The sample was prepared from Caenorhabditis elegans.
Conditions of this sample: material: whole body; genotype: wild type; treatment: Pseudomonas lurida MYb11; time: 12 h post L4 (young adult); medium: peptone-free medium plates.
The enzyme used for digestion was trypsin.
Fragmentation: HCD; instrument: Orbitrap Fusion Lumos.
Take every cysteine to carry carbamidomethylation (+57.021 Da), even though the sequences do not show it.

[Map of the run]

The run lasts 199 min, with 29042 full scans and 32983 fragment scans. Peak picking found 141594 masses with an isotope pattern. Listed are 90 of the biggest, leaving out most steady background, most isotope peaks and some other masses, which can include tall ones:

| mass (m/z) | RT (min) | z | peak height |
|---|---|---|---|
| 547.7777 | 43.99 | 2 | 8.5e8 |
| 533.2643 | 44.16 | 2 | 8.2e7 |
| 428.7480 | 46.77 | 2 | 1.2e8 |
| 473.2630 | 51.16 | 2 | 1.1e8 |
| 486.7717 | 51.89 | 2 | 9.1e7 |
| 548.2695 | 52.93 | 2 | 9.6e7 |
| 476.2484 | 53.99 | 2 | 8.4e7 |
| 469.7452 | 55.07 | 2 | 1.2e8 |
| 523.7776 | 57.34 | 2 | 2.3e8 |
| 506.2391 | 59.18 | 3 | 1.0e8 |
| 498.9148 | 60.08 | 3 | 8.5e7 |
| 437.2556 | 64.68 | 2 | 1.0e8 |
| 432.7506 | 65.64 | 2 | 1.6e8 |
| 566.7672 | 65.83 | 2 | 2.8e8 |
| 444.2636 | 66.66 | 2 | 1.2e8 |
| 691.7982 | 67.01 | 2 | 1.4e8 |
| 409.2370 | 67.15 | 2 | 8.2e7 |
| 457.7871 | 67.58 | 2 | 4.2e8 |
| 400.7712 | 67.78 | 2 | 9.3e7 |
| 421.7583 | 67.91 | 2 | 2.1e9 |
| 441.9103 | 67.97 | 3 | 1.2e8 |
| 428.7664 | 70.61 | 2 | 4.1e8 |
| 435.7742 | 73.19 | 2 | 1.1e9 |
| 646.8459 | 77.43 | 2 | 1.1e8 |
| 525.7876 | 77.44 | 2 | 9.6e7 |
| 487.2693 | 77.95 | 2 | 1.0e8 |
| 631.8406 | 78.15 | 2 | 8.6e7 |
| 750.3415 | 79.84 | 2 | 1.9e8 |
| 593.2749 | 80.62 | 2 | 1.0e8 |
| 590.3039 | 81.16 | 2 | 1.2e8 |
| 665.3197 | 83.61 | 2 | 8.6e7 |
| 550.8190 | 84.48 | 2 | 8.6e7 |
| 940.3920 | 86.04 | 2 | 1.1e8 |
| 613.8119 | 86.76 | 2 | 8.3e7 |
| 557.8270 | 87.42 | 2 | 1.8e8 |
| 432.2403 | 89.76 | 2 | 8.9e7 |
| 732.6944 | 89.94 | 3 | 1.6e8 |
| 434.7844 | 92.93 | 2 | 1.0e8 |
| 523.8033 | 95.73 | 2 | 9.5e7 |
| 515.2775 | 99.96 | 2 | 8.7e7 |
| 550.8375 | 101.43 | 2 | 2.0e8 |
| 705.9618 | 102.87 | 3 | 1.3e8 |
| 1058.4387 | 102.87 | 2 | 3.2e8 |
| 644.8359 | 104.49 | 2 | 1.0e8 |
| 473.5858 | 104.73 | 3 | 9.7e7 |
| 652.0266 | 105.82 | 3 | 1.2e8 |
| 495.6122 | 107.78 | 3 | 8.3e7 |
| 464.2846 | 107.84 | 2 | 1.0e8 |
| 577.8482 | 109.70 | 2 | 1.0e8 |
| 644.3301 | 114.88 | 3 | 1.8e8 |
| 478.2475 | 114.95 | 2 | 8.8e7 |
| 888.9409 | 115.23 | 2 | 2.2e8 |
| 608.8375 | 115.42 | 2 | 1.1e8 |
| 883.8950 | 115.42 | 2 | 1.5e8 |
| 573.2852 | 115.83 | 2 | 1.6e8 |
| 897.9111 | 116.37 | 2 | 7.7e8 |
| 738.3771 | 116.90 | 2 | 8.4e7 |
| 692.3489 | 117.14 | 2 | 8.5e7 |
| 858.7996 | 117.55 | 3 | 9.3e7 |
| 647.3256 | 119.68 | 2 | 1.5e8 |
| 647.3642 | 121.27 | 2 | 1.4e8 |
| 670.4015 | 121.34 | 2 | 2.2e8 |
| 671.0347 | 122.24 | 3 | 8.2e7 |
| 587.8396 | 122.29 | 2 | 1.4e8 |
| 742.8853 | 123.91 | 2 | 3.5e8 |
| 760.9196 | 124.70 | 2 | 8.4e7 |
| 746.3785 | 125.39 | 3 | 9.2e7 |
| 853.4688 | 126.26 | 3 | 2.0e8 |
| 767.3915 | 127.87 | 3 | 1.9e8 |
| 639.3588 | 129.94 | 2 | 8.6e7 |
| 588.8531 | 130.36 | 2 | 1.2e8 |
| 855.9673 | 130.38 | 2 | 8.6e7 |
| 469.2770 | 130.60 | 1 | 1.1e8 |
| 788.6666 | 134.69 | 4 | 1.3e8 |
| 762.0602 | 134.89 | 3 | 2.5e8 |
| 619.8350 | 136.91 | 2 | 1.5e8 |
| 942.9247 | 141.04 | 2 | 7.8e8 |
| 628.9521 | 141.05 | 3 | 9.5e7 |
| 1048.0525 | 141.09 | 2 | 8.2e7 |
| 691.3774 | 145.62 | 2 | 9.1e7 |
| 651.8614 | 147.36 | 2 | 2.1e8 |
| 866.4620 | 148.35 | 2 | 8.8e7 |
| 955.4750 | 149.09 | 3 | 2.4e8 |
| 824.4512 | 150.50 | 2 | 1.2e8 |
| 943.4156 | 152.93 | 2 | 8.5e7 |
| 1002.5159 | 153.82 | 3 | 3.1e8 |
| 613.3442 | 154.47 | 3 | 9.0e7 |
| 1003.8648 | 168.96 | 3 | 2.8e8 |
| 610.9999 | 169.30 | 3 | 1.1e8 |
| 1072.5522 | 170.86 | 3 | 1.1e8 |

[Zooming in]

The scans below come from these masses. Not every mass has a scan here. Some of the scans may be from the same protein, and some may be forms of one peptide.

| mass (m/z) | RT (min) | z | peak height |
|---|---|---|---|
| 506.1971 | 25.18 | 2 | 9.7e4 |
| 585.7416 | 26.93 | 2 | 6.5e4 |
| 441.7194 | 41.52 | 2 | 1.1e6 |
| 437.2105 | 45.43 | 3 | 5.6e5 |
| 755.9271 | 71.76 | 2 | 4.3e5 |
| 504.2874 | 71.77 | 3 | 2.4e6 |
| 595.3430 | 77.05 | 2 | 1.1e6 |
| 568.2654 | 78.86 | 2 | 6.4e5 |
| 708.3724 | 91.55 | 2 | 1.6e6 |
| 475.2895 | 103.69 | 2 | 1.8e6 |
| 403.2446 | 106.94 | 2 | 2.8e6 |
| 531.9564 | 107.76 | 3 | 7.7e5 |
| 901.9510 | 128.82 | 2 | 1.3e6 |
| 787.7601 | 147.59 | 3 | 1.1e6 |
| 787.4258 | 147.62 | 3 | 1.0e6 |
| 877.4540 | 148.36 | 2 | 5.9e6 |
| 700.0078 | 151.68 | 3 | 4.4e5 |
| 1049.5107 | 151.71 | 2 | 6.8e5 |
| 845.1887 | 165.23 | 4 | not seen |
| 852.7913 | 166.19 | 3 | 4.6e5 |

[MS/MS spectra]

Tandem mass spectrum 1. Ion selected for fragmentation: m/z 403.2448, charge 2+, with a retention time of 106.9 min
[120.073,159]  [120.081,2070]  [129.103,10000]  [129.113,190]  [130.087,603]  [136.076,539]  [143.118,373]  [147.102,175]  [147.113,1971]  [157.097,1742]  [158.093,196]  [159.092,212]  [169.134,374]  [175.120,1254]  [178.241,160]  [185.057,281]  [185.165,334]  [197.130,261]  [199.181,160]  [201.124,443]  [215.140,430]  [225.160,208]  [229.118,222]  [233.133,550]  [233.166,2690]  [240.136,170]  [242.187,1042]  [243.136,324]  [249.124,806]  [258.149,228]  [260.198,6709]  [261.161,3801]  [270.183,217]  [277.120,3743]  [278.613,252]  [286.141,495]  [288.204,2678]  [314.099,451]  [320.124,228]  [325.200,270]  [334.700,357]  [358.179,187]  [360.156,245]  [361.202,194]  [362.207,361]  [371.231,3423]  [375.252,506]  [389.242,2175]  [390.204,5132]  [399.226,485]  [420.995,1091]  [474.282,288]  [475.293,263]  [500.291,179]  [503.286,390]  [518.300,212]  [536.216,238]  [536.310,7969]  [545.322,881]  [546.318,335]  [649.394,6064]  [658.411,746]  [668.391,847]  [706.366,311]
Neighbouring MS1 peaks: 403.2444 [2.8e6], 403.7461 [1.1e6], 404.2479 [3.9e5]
Matched peaks:
- imm. F, 120.08
- a2+, 129.10
- y1-NH3+, 130.09
- y1+, 147.11
- b2+, 157.10
- internal EL-CO, 215.14
- internal IF-CO, 233.17
- a3+, 242.19
- internal EL, 243.14
- internal FE-CO, 249.12
- y2+, 260.20
- internal IF, 261.16
- b3+, 270.18
- internal FE, 277.12
- y5++, 325.20
- y3-H2O+, 371.23
- y3+, 389.24
- internal IFE, 390.20
- internal IFEL, 503.29
- y4-H2O+, 518.30
- y4+, 536.31
- y5+, 649.39
Best hit: GVIFELK (very high, 98%)

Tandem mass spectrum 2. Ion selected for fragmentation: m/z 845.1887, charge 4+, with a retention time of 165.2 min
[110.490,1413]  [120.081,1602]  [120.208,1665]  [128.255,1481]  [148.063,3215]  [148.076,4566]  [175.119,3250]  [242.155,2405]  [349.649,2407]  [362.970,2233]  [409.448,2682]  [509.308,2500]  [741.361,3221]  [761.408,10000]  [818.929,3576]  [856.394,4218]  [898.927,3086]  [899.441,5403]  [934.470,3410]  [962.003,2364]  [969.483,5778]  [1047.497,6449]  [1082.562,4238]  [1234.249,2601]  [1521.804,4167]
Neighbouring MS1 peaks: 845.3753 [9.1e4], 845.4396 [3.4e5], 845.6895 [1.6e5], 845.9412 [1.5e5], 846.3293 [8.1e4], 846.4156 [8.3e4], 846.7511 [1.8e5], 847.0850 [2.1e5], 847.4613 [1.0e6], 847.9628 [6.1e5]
Matched peaks:
- y1+, 175.12
- b6-H2O+, 509.31
- y6+, 741.36
- y14++, 761.41
- y15++, 818.93
- y7+, 856.39
- y16++, 898.93
- y17++, 934.47
- y8+, 969.48
- y19-NH3++, 1047.50
- y9+, 1082.56
- y14+, 1521.80
Best hit: AGTLLAIGIISSGIQDACDPASALLLDHVQSDR (high, 90%)

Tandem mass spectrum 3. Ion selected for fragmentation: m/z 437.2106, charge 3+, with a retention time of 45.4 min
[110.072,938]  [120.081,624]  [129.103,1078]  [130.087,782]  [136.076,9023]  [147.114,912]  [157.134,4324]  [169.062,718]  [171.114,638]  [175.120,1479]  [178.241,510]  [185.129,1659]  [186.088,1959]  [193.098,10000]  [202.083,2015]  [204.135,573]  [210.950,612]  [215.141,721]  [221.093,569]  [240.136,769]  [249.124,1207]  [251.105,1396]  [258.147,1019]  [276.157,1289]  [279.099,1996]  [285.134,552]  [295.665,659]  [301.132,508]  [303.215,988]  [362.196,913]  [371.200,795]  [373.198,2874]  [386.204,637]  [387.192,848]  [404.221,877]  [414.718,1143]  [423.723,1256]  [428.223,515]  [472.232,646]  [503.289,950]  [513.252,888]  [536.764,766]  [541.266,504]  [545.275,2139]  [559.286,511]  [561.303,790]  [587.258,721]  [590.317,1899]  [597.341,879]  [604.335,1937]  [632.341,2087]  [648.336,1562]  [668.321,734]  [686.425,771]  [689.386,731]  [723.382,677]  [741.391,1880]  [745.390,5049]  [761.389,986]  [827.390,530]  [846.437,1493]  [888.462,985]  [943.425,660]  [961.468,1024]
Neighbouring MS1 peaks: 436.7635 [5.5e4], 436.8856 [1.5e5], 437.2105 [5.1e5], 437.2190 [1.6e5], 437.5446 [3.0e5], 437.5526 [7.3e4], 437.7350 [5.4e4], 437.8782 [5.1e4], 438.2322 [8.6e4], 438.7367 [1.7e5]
Matched peaks:
- imm. H, 110.07
- imm. F, 120.08
- y1-H2O+, 129.10
- y1-NH3+, 130.09
- imm. Y, 136.08
- y1+, 147.11
- a2+, 193.10
- internal SN, 202.08
- b2+, 221.09
- internal YS, 251.11
- y2-H2O+, 258.15
- y2+, 276.16
- internal FH, 285.13
- y6-H2O++, 362.20
- y6++, 371.20
- y3-H2O+, 386.20
- y3-NH3+, 387.19
- y3+, 404.22
- y4+, 503.29
- y9-NH3++, 536.76
- y9++, 545.28
- y5+, 604.34
- y6-H2O+, 723.38
- y6+, 741.39
- y7+, 888.46
Best hit: GYSNFHTVQEK (very high, 99%)

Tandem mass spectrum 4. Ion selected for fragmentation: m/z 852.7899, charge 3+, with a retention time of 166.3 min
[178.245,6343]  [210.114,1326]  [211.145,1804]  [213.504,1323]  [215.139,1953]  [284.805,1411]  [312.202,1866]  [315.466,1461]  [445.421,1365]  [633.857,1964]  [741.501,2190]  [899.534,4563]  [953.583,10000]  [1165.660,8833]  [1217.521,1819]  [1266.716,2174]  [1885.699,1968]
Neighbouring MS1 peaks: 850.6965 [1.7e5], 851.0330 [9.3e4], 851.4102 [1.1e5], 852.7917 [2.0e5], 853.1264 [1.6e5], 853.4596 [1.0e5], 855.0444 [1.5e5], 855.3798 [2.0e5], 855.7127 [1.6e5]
Matched peaks:
- internal PL, 211.15
- internal LT, 215.14
- y11++, 633.86
- y6+, 741.50
- y8+, 953.58
- y10+, 1165.66
- y11+, 1266.72
Best hit: VCLYLLSCAPLTPDPDNIILIR (low, 60%)

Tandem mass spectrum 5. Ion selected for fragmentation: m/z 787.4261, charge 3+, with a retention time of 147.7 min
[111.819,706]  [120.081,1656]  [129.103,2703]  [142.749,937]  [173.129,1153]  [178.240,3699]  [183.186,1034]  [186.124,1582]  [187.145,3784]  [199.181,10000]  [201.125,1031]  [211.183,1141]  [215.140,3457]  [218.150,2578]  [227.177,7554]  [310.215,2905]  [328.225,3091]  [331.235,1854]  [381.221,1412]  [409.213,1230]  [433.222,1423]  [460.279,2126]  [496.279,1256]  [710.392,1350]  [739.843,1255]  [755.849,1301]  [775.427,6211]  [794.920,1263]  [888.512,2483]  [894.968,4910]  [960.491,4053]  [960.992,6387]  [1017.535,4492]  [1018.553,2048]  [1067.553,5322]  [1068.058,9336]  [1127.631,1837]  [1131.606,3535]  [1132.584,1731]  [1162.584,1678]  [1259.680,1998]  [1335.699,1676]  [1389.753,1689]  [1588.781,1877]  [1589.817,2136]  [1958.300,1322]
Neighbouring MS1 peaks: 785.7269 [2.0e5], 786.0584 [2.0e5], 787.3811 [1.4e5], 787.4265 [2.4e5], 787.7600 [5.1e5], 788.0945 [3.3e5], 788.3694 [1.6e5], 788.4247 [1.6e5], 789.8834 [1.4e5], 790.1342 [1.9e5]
Matched peaks:
- y1-H2O+, 129.10
- internal LT-CO, 187.15
- a2+, 199.18
- y2-NH3+, 201.13
- internal LT, 215.14
- y2+, 218.15
- b2+, 227.18
- b3-H2O+, 310.22
- b3+, 328.23
- y3+, 331.24
- y4+, 460.28
- y7+, 775.43
- y14++, 794.92
- y8+, 888.51
- y16++, 894.97
- y17++, 960.49
- y17++ isotope, 960.99
- y9+, 1017.54
- y19++, 1067.55
- y19++ isotope, 1068.06
- y10+, 1131.61
- y11+, 1259.68
Best hit: LLTLMSLAEEKNEISLDELAK (very high, 99%)

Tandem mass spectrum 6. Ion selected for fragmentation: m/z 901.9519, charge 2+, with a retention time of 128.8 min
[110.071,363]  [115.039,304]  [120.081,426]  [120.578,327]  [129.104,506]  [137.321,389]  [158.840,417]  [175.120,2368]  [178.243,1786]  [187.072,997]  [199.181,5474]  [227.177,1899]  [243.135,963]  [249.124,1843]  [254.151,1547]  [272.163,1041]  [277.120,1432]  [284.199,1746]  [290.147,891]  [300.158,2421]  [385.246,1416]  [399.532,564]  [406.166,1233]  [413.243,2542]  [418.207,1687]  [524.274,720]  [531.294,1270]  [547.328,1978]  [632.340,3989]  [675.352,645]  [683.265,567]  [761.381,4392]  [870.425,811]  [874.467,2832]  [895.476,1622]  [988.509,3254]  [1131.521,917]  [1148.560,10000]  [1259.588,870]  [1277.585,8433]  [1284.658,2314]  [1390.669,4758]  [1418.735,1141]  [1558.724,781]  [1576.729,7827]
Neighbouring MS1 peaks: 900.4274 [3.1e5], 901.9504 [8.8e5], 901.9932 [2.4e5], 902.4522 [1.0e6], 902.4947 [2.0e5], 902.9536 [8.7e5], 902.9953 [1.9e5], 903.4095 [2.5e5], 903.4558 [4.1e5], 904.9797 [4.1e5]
Matched peaks:
- y1+, 175.12
- internal GE, 187.07
- a2+, 199.18
- b2+, 227.18
- internal EL, 243.14
- b3+, 284.20
- y2+, 290.15
- internal IGE, 300.16
- a4+, 385.25
- b4+, 413.24
- y3+, 418.21
- y4+, 531.29
- y5+, 632.34
- y6+, 761.38
- y7+, 874.47
- y8+, 988.51
- y9-NH3+, 1131.52
- y10+, 1277.59
- y11+, 1390.67
- y13-H2O+, 1558.72
- y13+, 1576.73
Best hit: LIGELECNLETLQDR (very high, 99%)

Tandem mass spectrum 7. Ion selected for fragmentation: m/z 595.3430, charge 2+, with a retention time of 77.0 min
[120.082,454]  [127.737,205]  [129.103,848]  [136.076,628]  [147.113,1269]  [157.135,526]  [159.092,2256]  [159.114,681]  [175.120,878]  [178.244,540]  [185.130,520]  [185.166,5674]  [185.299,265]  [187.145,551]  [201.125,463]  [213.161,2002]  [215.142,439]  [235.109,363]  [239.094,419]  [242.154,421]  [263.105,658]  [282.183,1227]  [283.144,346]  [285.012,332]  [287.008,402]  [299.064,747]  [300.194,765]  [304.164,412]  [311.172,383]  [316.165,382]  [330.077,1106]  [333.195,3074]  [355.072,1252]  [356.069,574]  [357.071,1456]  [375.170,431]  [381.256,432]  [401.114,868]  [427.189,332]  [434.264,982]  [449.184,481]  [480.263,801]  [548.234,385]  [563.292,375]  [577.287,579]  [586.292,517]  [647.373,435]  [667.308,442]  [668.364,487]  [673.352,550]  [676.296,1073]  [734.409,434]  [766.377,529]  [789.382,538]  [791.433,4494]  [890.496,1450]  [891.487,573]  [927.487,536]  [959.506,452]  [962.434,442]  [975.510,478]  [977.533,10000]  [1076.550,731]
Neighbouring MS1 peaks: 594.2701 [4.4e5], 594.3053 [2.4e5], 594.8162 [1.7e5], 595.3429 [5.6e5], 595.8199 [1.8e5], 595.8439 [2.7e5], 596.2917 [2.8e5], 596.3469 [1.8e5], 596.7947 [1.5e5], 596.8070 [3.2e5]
Matched peaks:
- y1-H2O+, 129.10
- y1+, 147.11
- a2+, 185.17
- internal IS, 201.13
- b2+, 213.16
- b3-H2O+, 282.18
- b3+, 300.19
- b4-H2O+, 381.26
- y4+, 434.26
- y10-H2O++, 480.26
- y6+, 647.37
- y7+, 734.41
- y8+, 791.43
- y9+, 890.50
- y10+, 977.53
Best hit: VISVGSNVSSIK (very high, 99%)

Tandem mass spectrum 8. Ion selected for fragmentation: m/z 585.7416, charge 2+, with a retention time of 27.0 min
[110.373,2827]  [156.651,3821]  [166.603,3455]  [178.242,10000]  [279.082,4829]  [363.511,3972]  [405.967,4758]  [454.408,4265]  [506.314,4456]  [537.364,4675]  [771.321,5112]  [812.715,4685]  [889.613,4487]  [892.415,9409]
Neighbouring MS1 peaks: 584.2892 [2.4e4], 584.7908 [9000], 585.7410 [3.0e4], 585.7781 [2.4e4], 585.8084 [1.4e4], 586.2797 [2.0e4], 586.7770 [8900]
Matched peaks:
- b2+, 279.08
- y8+, 892.42
Best hit: MM(+15.99)AETEEASR (very low, 30%); alternatively M(+15.99)MAETEEASR (very low, 25%)
Too few site-determining ions to place the modification firmly.

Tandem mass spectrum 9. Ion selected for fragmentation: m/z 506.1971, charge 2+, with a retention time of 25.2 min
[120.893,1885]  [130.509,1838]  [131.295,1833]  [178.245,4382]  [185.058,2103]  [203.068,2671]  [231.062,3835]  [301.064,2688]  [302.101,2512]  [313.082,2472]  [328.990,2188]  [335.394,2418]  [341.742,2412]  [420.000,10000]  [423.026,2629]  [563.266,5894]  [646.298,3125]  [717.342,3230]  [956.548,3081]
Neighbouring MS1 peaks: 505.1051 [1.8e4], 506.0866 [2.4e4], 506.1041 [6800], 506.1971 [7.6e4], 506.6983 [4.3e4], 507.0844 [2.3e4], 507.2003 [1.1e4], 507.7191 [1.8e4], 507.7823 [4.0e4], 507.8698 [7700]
Matched peaks:
- a2+, 203.07
- b2+, 231.06
- b3+, 302.10
- y4+, 563.27
- y5-CH4SO+, 646.30
Best hit: DDAM(+15.99)ECVR (high, 90%)

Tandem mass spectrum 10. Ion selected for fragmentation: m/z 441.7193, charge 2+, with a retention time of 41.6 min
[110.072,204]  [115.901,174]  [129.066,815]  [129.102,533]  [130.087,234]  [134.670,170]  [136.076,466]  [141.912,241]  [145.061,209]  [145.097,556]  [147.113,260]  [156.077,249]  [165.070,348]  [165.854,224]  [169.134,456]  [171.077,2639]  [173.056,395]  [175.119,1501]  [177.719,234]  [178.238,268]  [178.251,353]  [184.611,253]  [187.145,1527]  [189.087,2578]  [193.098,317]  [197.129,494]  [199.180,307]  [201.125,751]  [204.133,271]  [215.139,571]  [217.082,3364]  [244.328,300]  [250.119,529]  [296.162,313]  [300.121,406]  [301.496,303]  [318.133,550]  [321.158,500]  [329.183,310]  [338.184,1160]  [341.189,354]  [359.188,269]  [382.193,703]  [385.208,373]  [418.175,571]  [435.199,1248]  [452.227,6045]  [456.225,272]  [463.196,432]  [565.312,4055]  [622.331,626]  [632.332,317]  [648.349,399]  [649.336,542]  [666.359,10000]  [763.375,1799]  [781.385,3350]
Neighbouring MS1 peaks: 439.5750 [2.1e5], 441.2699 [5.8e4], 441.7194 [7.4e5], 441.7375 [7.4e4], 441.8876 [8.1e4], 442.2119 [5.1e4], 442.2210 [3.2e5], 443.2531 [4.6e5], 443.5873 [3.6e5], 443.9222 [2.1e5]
Matched peaks:
- imm. Y, 136.08
- y1+, 175.12
- internal TI-CO, 187.15
- a2+, 189.09
- internal TI-H2O, 197.13
- internal TI, 215.14
- b2+, 217.08
- b3-H2O+, 300.12
- b3+, 318.13
- y2-NH3+, 321.16
- internal TIN, 329.18
- y2+, 338.18
- y6-H2O++, 382.19
- y3-NH3+, 435.20
- y3+, 452.23
- y4+, 565.31
- y5-H2O+, 648.35
- y5-NH3+, 649.34
- y5+, 666.36
- y6-H2O+, 763.38
- y6+, 781.39
Best hit: TDTINYR (very high, 99%)

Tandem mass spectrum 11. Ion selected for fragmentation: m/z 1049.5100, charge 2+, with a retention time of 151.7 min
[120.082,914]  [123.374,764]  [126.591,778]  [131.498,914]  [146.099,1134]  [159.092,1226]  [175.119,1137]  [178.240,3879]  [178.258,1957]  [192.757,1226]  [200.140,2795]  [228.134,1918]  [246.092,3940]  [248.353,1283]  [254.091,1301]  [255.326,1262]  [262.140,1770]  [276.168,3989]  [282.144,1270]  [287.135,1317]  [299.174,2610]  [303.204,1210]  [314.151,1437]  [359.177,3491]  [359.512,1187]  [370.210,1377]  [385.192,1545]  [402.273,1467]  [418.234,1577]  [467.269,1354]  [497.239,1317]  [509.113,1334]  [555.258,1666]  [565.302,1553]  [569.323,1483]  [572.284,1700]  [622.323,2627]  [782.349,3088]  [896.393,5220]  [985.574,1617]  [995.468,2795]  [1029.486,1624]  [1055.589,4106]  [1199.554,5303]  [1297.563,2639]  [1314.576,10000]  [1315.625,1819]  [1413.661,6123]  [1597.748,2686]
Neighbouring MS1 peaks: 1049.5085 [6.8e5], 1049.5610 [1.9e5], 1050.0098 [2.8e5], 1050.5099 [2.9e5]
Matched peaks:
- imm. F, 120.08
- internal NL-CO, 200.14
- internal NL, 228.13
- b2+, 246.09
- y2+, 262.14
- internal NLA, 299.17
- b3+, 359.18
- internal NLAA, 370.21
- y4+, 418.23
- b6-NH3+, 555.26
- y5+, 565.30
- b6+, 572.28
- y6+, 622.32
- y7+, 782.35
- y8+, 896.39
- y9+, 995.47
- y11+, 1199.55
- y12-NH3+, 1297.56
- y12+, 1314.58
- y13+, 1413.66
- y15+, 1597.75
Best hit: MNLAAALVN(+0.98)GFVNCGFGVDK (very high, 99%)

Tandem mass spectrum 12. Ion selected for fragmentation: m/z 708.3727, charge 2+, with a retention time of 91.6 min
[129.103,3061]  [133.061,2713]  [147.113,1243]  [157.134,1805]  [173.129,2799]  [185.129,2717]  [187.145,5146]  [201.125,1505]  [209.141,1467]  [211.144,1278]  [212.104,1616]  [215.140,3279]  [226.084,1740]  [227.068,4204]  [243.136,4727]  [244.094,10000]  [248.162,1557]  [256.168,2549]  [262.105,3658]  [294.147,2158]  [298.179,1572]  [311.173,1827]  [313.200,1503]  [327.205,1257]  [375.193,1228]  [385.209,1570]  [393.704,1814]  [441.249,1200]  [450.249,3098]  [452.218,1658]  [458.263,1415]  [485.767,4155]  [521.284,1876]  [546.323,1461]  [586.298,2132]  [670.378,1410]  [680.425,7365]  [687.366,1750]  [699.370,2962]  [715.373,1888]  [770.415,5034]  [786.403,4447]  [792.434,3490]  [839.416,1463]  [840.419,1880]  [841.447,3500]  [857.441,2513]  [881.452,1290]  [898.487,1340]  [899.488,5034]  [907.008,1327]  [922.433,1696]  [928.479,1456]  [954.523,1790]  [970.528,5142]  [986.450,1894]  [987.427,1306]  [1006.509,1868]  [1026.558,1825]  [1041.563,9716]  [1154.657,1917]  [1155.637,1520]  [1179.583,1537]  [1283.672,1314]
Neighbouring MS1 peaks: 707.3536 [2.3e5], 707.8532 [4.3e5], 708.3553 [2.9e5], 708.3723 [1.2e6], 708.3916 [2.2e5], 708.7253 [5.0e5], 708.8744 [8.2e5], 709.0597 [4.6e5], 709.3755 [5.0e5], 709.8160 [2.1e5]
Matched peaks:
- y1+, 133.06
- internal AL-CO, 157.13
- a2+, 173.13
- internal AL, 185.13
- b2+, 201.13
- internal LE-CO, 215.14
- internal LE, 243.14
- y2-H2O+, 244.09
- internal ALA, 256.17
- y2+, 262.11
- internal ALAA, 327.21
- y3+, 375.19
- internal EALA, 385.21
- b7++, 393.70
- b8-H2O++, 441.25
- b8++, 450.25
- b4+, 458.26
- b9++, 485.77
- b10++, 521.28
- p-H2O++, 699.37
- b6+, 715.37
- b7+, 786.40
- b8+, 899.49
- b9+, 970.53
- b10+, 1041.56
- b11+, 1154.66
Best hit: TVKEQEALAALEN (very high, 99%)

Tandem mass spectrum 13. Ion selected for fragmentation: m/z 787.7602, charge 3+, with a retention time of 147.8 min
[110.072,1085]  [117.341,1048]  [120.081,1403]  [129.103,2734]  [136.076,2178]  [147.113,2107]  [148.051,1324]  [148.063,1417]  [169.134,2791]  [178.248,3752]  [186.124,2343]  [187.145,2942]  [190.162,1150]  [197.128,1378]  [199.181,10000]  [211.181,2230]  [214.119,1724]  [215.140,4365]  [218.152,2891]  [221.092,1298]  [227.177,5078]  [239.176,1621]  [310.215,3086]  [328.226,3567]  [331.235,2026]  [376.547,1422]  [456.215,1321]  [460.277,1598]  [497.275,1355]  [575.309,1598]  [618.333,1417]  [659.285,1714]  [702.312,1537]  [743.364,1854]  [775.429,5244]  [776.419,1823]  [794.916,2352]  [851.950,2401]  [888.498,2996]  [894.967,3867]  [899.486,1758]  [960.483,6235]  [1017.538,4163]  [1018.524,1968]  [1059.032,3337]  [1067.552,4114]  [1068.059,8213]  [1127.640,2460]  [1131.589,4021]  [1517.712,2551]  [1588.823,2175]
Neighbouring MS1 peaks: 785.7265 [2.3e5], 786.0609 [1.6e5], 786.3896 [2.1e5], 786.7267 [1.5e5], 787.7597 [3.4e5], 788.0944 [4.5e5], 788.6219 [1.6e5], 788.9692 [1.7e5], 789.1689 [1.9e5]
Matched peaks:
- y1-H2O+, 129.10
- y1+, 147.11
- internal LT-CO, 187.15
- internal LT-H2O, 197.13
- a2+, 199.18
- internal LT, 215.14
- y2+, 218.15
- b2+, 227.18
- b3-H2O+, 310.22
- b3+, 328.23
- y3+, 331.24
- y4+, 460.28
- y5+, 575.31
- y7+, 775.43
- y14++, 794.92
- y8+, 888.50
- y16++, 894.97
- y17++, 960.48
- y9+, 1017.54
- y19-NH3++, 1059.03
- y19++, 1067.55
- y19++ isotope, 1068.06
- y10+, 1131.59
- y14+, 1588.82
Best hit: LLTLMSLAEEKNEISLDELAK via the M+1 peak (very high, 99%)

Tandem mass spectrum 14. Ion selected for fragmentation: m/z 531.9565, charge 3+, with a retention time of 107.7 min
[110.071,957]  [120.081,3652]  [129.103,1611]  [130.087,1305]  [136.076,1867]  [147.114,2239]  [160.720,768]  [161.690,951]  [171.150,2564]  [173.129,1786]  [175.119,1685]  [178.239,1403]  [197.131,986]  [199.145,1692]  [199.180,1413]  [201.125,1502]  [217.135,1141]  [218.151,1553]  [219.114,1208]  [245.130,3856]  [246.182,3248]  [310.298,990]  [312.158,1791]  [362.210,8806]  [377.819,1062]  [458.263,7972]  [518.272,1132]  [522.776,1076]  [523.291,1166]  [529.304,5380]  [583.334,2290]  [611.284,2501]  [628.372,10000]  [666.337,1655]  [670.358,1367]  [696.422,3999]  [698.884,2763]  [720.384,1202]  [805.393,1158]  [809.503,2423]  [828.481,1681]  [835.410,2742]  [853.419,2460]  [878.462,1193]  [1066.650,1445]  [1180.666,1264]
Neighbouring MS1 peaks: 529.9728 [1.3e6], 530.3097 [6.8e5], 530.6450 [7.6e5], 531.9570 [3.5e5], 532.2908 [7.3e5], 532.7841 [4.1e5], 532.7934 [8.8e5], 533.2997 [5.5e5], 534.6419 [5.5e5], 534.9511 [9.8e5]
Matched peaks:
- imm. F, 120.08
- y1-H2O+, 129.10
- y1-NH3+, 130.09
- y1+, 147.11
- internal SI-CO, 173.13
- internal SI, 201.13
- y2+, 246.18
- internal PDV, 312.16
- internal IFT, 362.21
- y4+, 458.26
- b4+, 518.27
- y5+, 529.30
- y6+, 628.37
- b12-NH3++, 666.34
- y8+, 828.48
- b7-H2O+, 835.41
- b7+, 853.42
Best hit: M(+15.99)KEIFTSIVAPDVK (very high, 99%)

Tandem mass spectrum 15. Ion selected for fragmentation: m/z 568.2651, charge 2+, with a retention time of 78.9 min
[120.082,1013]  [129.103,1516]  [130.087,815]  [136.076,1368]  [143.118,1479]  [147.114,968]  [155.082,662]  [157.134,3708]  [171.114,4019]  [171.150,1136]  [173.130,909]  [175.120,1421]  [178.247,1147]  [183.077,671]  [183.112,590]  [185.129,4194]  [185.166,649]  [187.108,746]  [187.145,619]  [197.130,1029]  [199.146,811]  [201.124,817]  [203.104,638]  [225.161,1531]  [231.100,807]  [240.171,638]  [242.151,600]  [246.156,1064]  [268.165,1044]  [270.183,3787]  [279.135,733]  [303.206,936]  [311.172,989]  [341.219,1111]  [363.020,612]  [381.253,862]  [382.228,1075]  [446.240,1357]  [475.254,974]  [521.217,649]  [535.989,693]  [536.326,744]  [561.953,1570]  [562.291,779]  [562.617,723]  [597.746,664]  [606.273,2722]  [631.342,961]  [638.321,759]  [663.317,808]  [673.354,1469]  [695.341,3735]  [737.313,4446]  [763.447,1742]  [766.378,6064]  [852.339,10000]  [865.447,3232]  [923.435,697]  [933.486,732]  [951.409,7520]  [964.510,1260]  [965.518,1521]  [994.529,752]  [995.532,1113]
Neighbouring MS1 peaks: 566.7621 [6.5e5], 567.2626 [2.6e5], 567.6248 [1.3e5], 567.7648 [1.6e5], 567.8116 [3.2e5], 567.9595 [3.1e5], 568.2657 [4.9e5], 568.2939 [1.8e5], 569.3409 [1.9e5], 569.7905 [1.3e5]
Matched peaks:
- a2+, 157.13
- y1+, 175.12
- b2+, 185.13
- y2+, 246.16
- y4+, 446.24
- y5+, 606.27
- y6+, 737.31
- y7+, 852.34
- y8+, 951.41
Best hit: ALVDMCAEAR (very high, 99%)

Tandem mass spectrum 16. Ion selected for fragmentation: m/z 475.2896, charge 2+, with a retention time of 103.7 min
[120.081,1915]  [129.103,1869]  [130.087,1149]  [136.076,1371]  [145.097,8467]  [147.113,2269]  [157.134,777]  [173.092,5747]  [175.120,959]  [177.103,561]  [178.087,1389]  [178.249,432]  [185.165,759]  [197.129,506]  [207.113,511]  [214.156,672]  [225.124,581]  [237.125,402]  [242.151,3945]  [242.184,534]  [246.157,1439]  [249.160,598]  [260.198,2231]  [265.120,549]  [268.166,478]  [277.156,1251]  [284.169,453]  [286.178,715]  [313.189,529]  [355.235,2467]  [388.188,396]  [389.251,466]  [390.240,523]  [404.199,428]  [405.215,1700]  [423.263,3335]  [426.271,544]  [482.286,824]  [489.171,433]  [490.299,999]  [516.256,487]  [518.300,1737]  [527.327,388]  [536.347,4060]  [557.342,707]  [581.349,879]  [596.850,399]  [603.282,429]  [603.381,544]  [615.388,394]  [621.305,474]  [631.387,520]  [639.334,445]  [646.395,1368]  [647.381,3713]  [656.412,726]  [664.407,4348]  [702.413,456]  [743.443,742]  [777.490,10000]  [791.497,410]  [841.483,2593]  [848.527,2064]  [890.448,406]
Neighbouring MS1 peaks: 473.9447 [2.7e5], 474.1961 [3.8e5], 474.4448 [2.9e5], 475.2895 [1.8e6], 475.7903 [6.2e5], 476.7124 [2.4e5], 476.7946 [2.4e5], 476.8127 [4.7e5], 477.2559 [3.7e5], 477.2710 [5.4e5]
Matched peaks:
- y1-H2O+, 129.10
- y1-NH3+, 130.09
- imm. Y, 136.08
- a2+, 145.10
- y1+, 147.11
- b2+, 173.09
- internal LQ-CO, 214.16
- internal LQ, 242.15
- internal LY-CO, 249.16
- y2+, 260.20
- b3-H2O+, 268.17
- internal LY, 277.16
- b3+, 286.18
- internal ALQ, 313.19
- internal LQL, 355.24
- y6++, 389.25
- internal LYL, 390.24
- internal QLY, 405.22
- y3+, 423.26
- internal ALQL, 426.27
- internal LQLY, 518.30
- b5+, 527.33
- y4+, 536.35
- y5-NH3+, 647.38
- y5+, 664.41
- y6+, 777.49
- y7+, 848.53
Best hit: TALQLYLK (very high, 99%)

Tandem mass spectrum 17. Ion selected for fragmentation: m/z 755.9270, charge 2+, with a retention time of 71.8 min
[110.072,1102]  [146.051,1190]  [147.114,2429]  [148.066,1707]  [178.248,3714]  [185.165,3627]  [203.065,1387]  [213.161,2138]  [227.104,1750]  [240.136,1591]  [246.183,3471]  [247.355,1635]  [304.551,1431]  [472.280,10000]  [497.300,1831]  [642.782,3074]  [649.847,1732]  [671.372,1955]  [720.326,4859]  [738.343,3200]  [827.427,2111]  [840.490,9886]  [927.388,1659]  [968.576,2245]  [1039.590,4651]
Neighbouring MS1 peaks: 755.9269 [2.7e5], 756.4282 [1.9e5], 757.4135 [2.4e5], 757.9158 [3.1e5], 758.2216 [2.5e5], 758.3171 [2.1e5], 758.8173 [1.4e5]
Matched peaks:
- y1+, 147.11
- a2+, 185.17
- internal SD, 203.07
- b2+, 213.16
- internal PE, 227.10
- y2+, 246.18
- y4+, 472.28
- y12++, 649.85
- b6+, 671.37
- y8+, 840.49
- y9+, 968.58
- b10+, 1039.59
Best hit: VLSDQKPSAIPEVK (high, 90%)

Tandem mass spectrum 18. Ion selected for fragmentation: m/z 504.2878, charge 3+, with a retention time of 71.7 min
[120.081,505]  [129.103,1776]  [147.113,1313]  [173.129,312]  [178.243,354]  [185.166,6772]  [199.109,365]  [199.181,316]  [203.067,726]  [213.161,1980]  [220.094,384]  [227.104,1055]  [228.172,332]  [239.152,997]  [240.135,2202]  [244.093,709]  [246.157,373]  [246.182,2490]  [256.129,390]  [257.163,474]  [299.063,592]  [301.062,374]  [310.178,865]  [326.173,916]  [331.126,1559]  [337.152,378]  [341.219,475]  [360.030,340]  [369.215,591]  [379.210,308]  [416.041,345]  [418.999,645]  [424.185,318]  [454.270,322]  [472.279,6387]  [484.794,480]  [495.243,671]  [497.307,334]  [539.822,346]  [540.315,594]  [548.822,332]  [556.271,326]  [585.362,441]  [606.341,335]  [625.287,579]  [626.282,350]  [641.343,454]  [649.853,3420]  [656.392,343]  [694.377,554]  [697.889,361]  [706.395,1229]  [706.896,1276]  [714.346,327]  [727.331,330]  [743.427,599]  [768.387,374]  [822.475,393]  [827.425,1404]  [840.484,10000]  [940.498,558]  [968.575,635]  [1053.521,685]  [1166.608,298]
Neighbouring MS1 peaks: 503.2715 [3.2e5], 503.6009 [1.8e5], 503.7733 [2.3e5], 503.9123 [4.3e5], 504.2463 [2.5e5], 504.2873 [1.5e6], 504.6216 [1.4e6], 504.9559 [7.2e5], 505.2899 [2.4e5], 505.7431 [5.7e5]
Same neutral mass as scan 17, in a different charge state and at about the same time. Recurring here: scan 17's b2+, y1+, y2+, y4+, y8+, y9+ and y12++.
Matched peaks:
- y1-H2O+, 129.10
- y1+, 147.11
- a2+, 185.17
- internal PE-CO, 199.11
- internal SD, 203.07
- b2+, 213.16
- internal PE, 227.10
- y2-H2O+, 228.17
- internal DQ, 244.09
- y2+, 246.18
- internal PSA, 256.13
- internal QK, 257.16
- internal PEV, 326.17
- internal SDQ, 331.13
- internal PSAI, 369.22
- y4-H2O+, 454.27
- y4+, 472.28
- y9++, 484.79
- y10-H2O++, 539.82
- y10-NH3++, 540.32
- y10++, 548.82
- y5+, 585.36
- y11++, 606.34
- y12-NH3++, 641.34
- y12++, 649.85
- y6+, 656.39
- y13-NH3++, 697.89
- y13++, 706.40
- y13++ isotope, 706.90
- y7+, 743.43
- y8-H2O+, 822.48
- y8+, 840.48
- y9+, 968.58
Best hit: VLSDQKPSAIPEVK (very high, 99%)

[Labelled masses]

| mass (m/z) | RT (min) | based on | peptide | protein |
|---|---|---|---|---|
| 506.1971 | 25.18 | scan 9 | DDAM(+15.99)ECVR | cif-1 |
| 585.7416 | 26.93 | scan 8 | MM(+15.99)AETEEASR (only a guess) | rpn-1, if the peptide is right |
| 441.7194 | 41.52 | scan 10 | TDTINYR | rpn-1 |
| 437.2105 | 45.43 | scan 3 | GYSNFHTVQEK | cif-1 |
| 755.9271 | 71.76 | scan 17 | VLSDQKPSAIPEVK | rpn-1 |
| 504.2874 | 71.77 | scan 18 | VLSDQKPSAIPEVK | rpn-1 |
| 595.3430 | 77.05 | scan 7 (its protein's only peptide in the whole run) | VISVGSNVSSIK | W09H1.5 (rests on one peptide) |
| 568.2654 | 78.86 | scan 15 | ALVDMCAEAR | cif-1 |
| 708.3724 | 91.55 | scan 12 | TVKEQEALAALEN | asg-2 |
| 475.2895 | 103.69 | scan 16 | TALQLYLK | rpn-1 |
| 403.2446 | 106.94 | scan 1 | GVIFELK | rpn-1 |
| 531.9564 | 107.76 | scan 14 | M(+15.99)KEIFTSIVAPDVK | rpn-1 |
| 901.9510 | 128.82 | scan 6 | LIGELECNLETLQDR | cif-1 |
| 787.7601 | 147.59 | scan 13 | LLTLMSLAEEKNEISLDELAK via the M+1 peak | cif-1 |
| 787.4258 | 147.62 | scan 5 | LLTLMSLAEEKNEISLDELAK | cif-1 |
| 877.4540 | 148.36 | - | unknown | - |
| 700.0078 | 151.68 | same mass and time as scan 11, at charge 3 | MNLAAALVN(+0.98)GFVNCGFGVDK | rpn-1 |
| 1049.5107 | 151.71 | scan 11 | MNLAAALVN(+0.98)GFVNCGFGVDK | rpn-1 |
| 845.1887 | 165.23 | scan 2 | AGTLLAIGIISSGIQDACDPASALLLDHVQSDR | rpn-1 |
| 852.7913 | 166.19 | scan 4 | VCLYLLSCAPLTPDPDNIILIR (uncertain) | rpn-1, if the peptide is right |

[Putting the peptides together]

- Scans 1, 2, 10, 11, 14, 16, 17 and 18: 7 peptides of 26S proteasome non-ATPase regulatory subunit 2 (rpn-1, Q9GZH5). These scans cover residues 94-107, 125-131, 238-245, 356-375, 430-462, 492-498 and 500-513 of its 981 residues. Scans 4 and 8 may belong here too.
- Scans 3, 5, 6, 9, 13 and 15: 5 peptides of COP9/Signalosome and eIF3 complex-shared subunit 1 (cif-1, Q94261). These scans cover residues 120-130, 134-158, 210-217 and 290-310 of its 390 residues.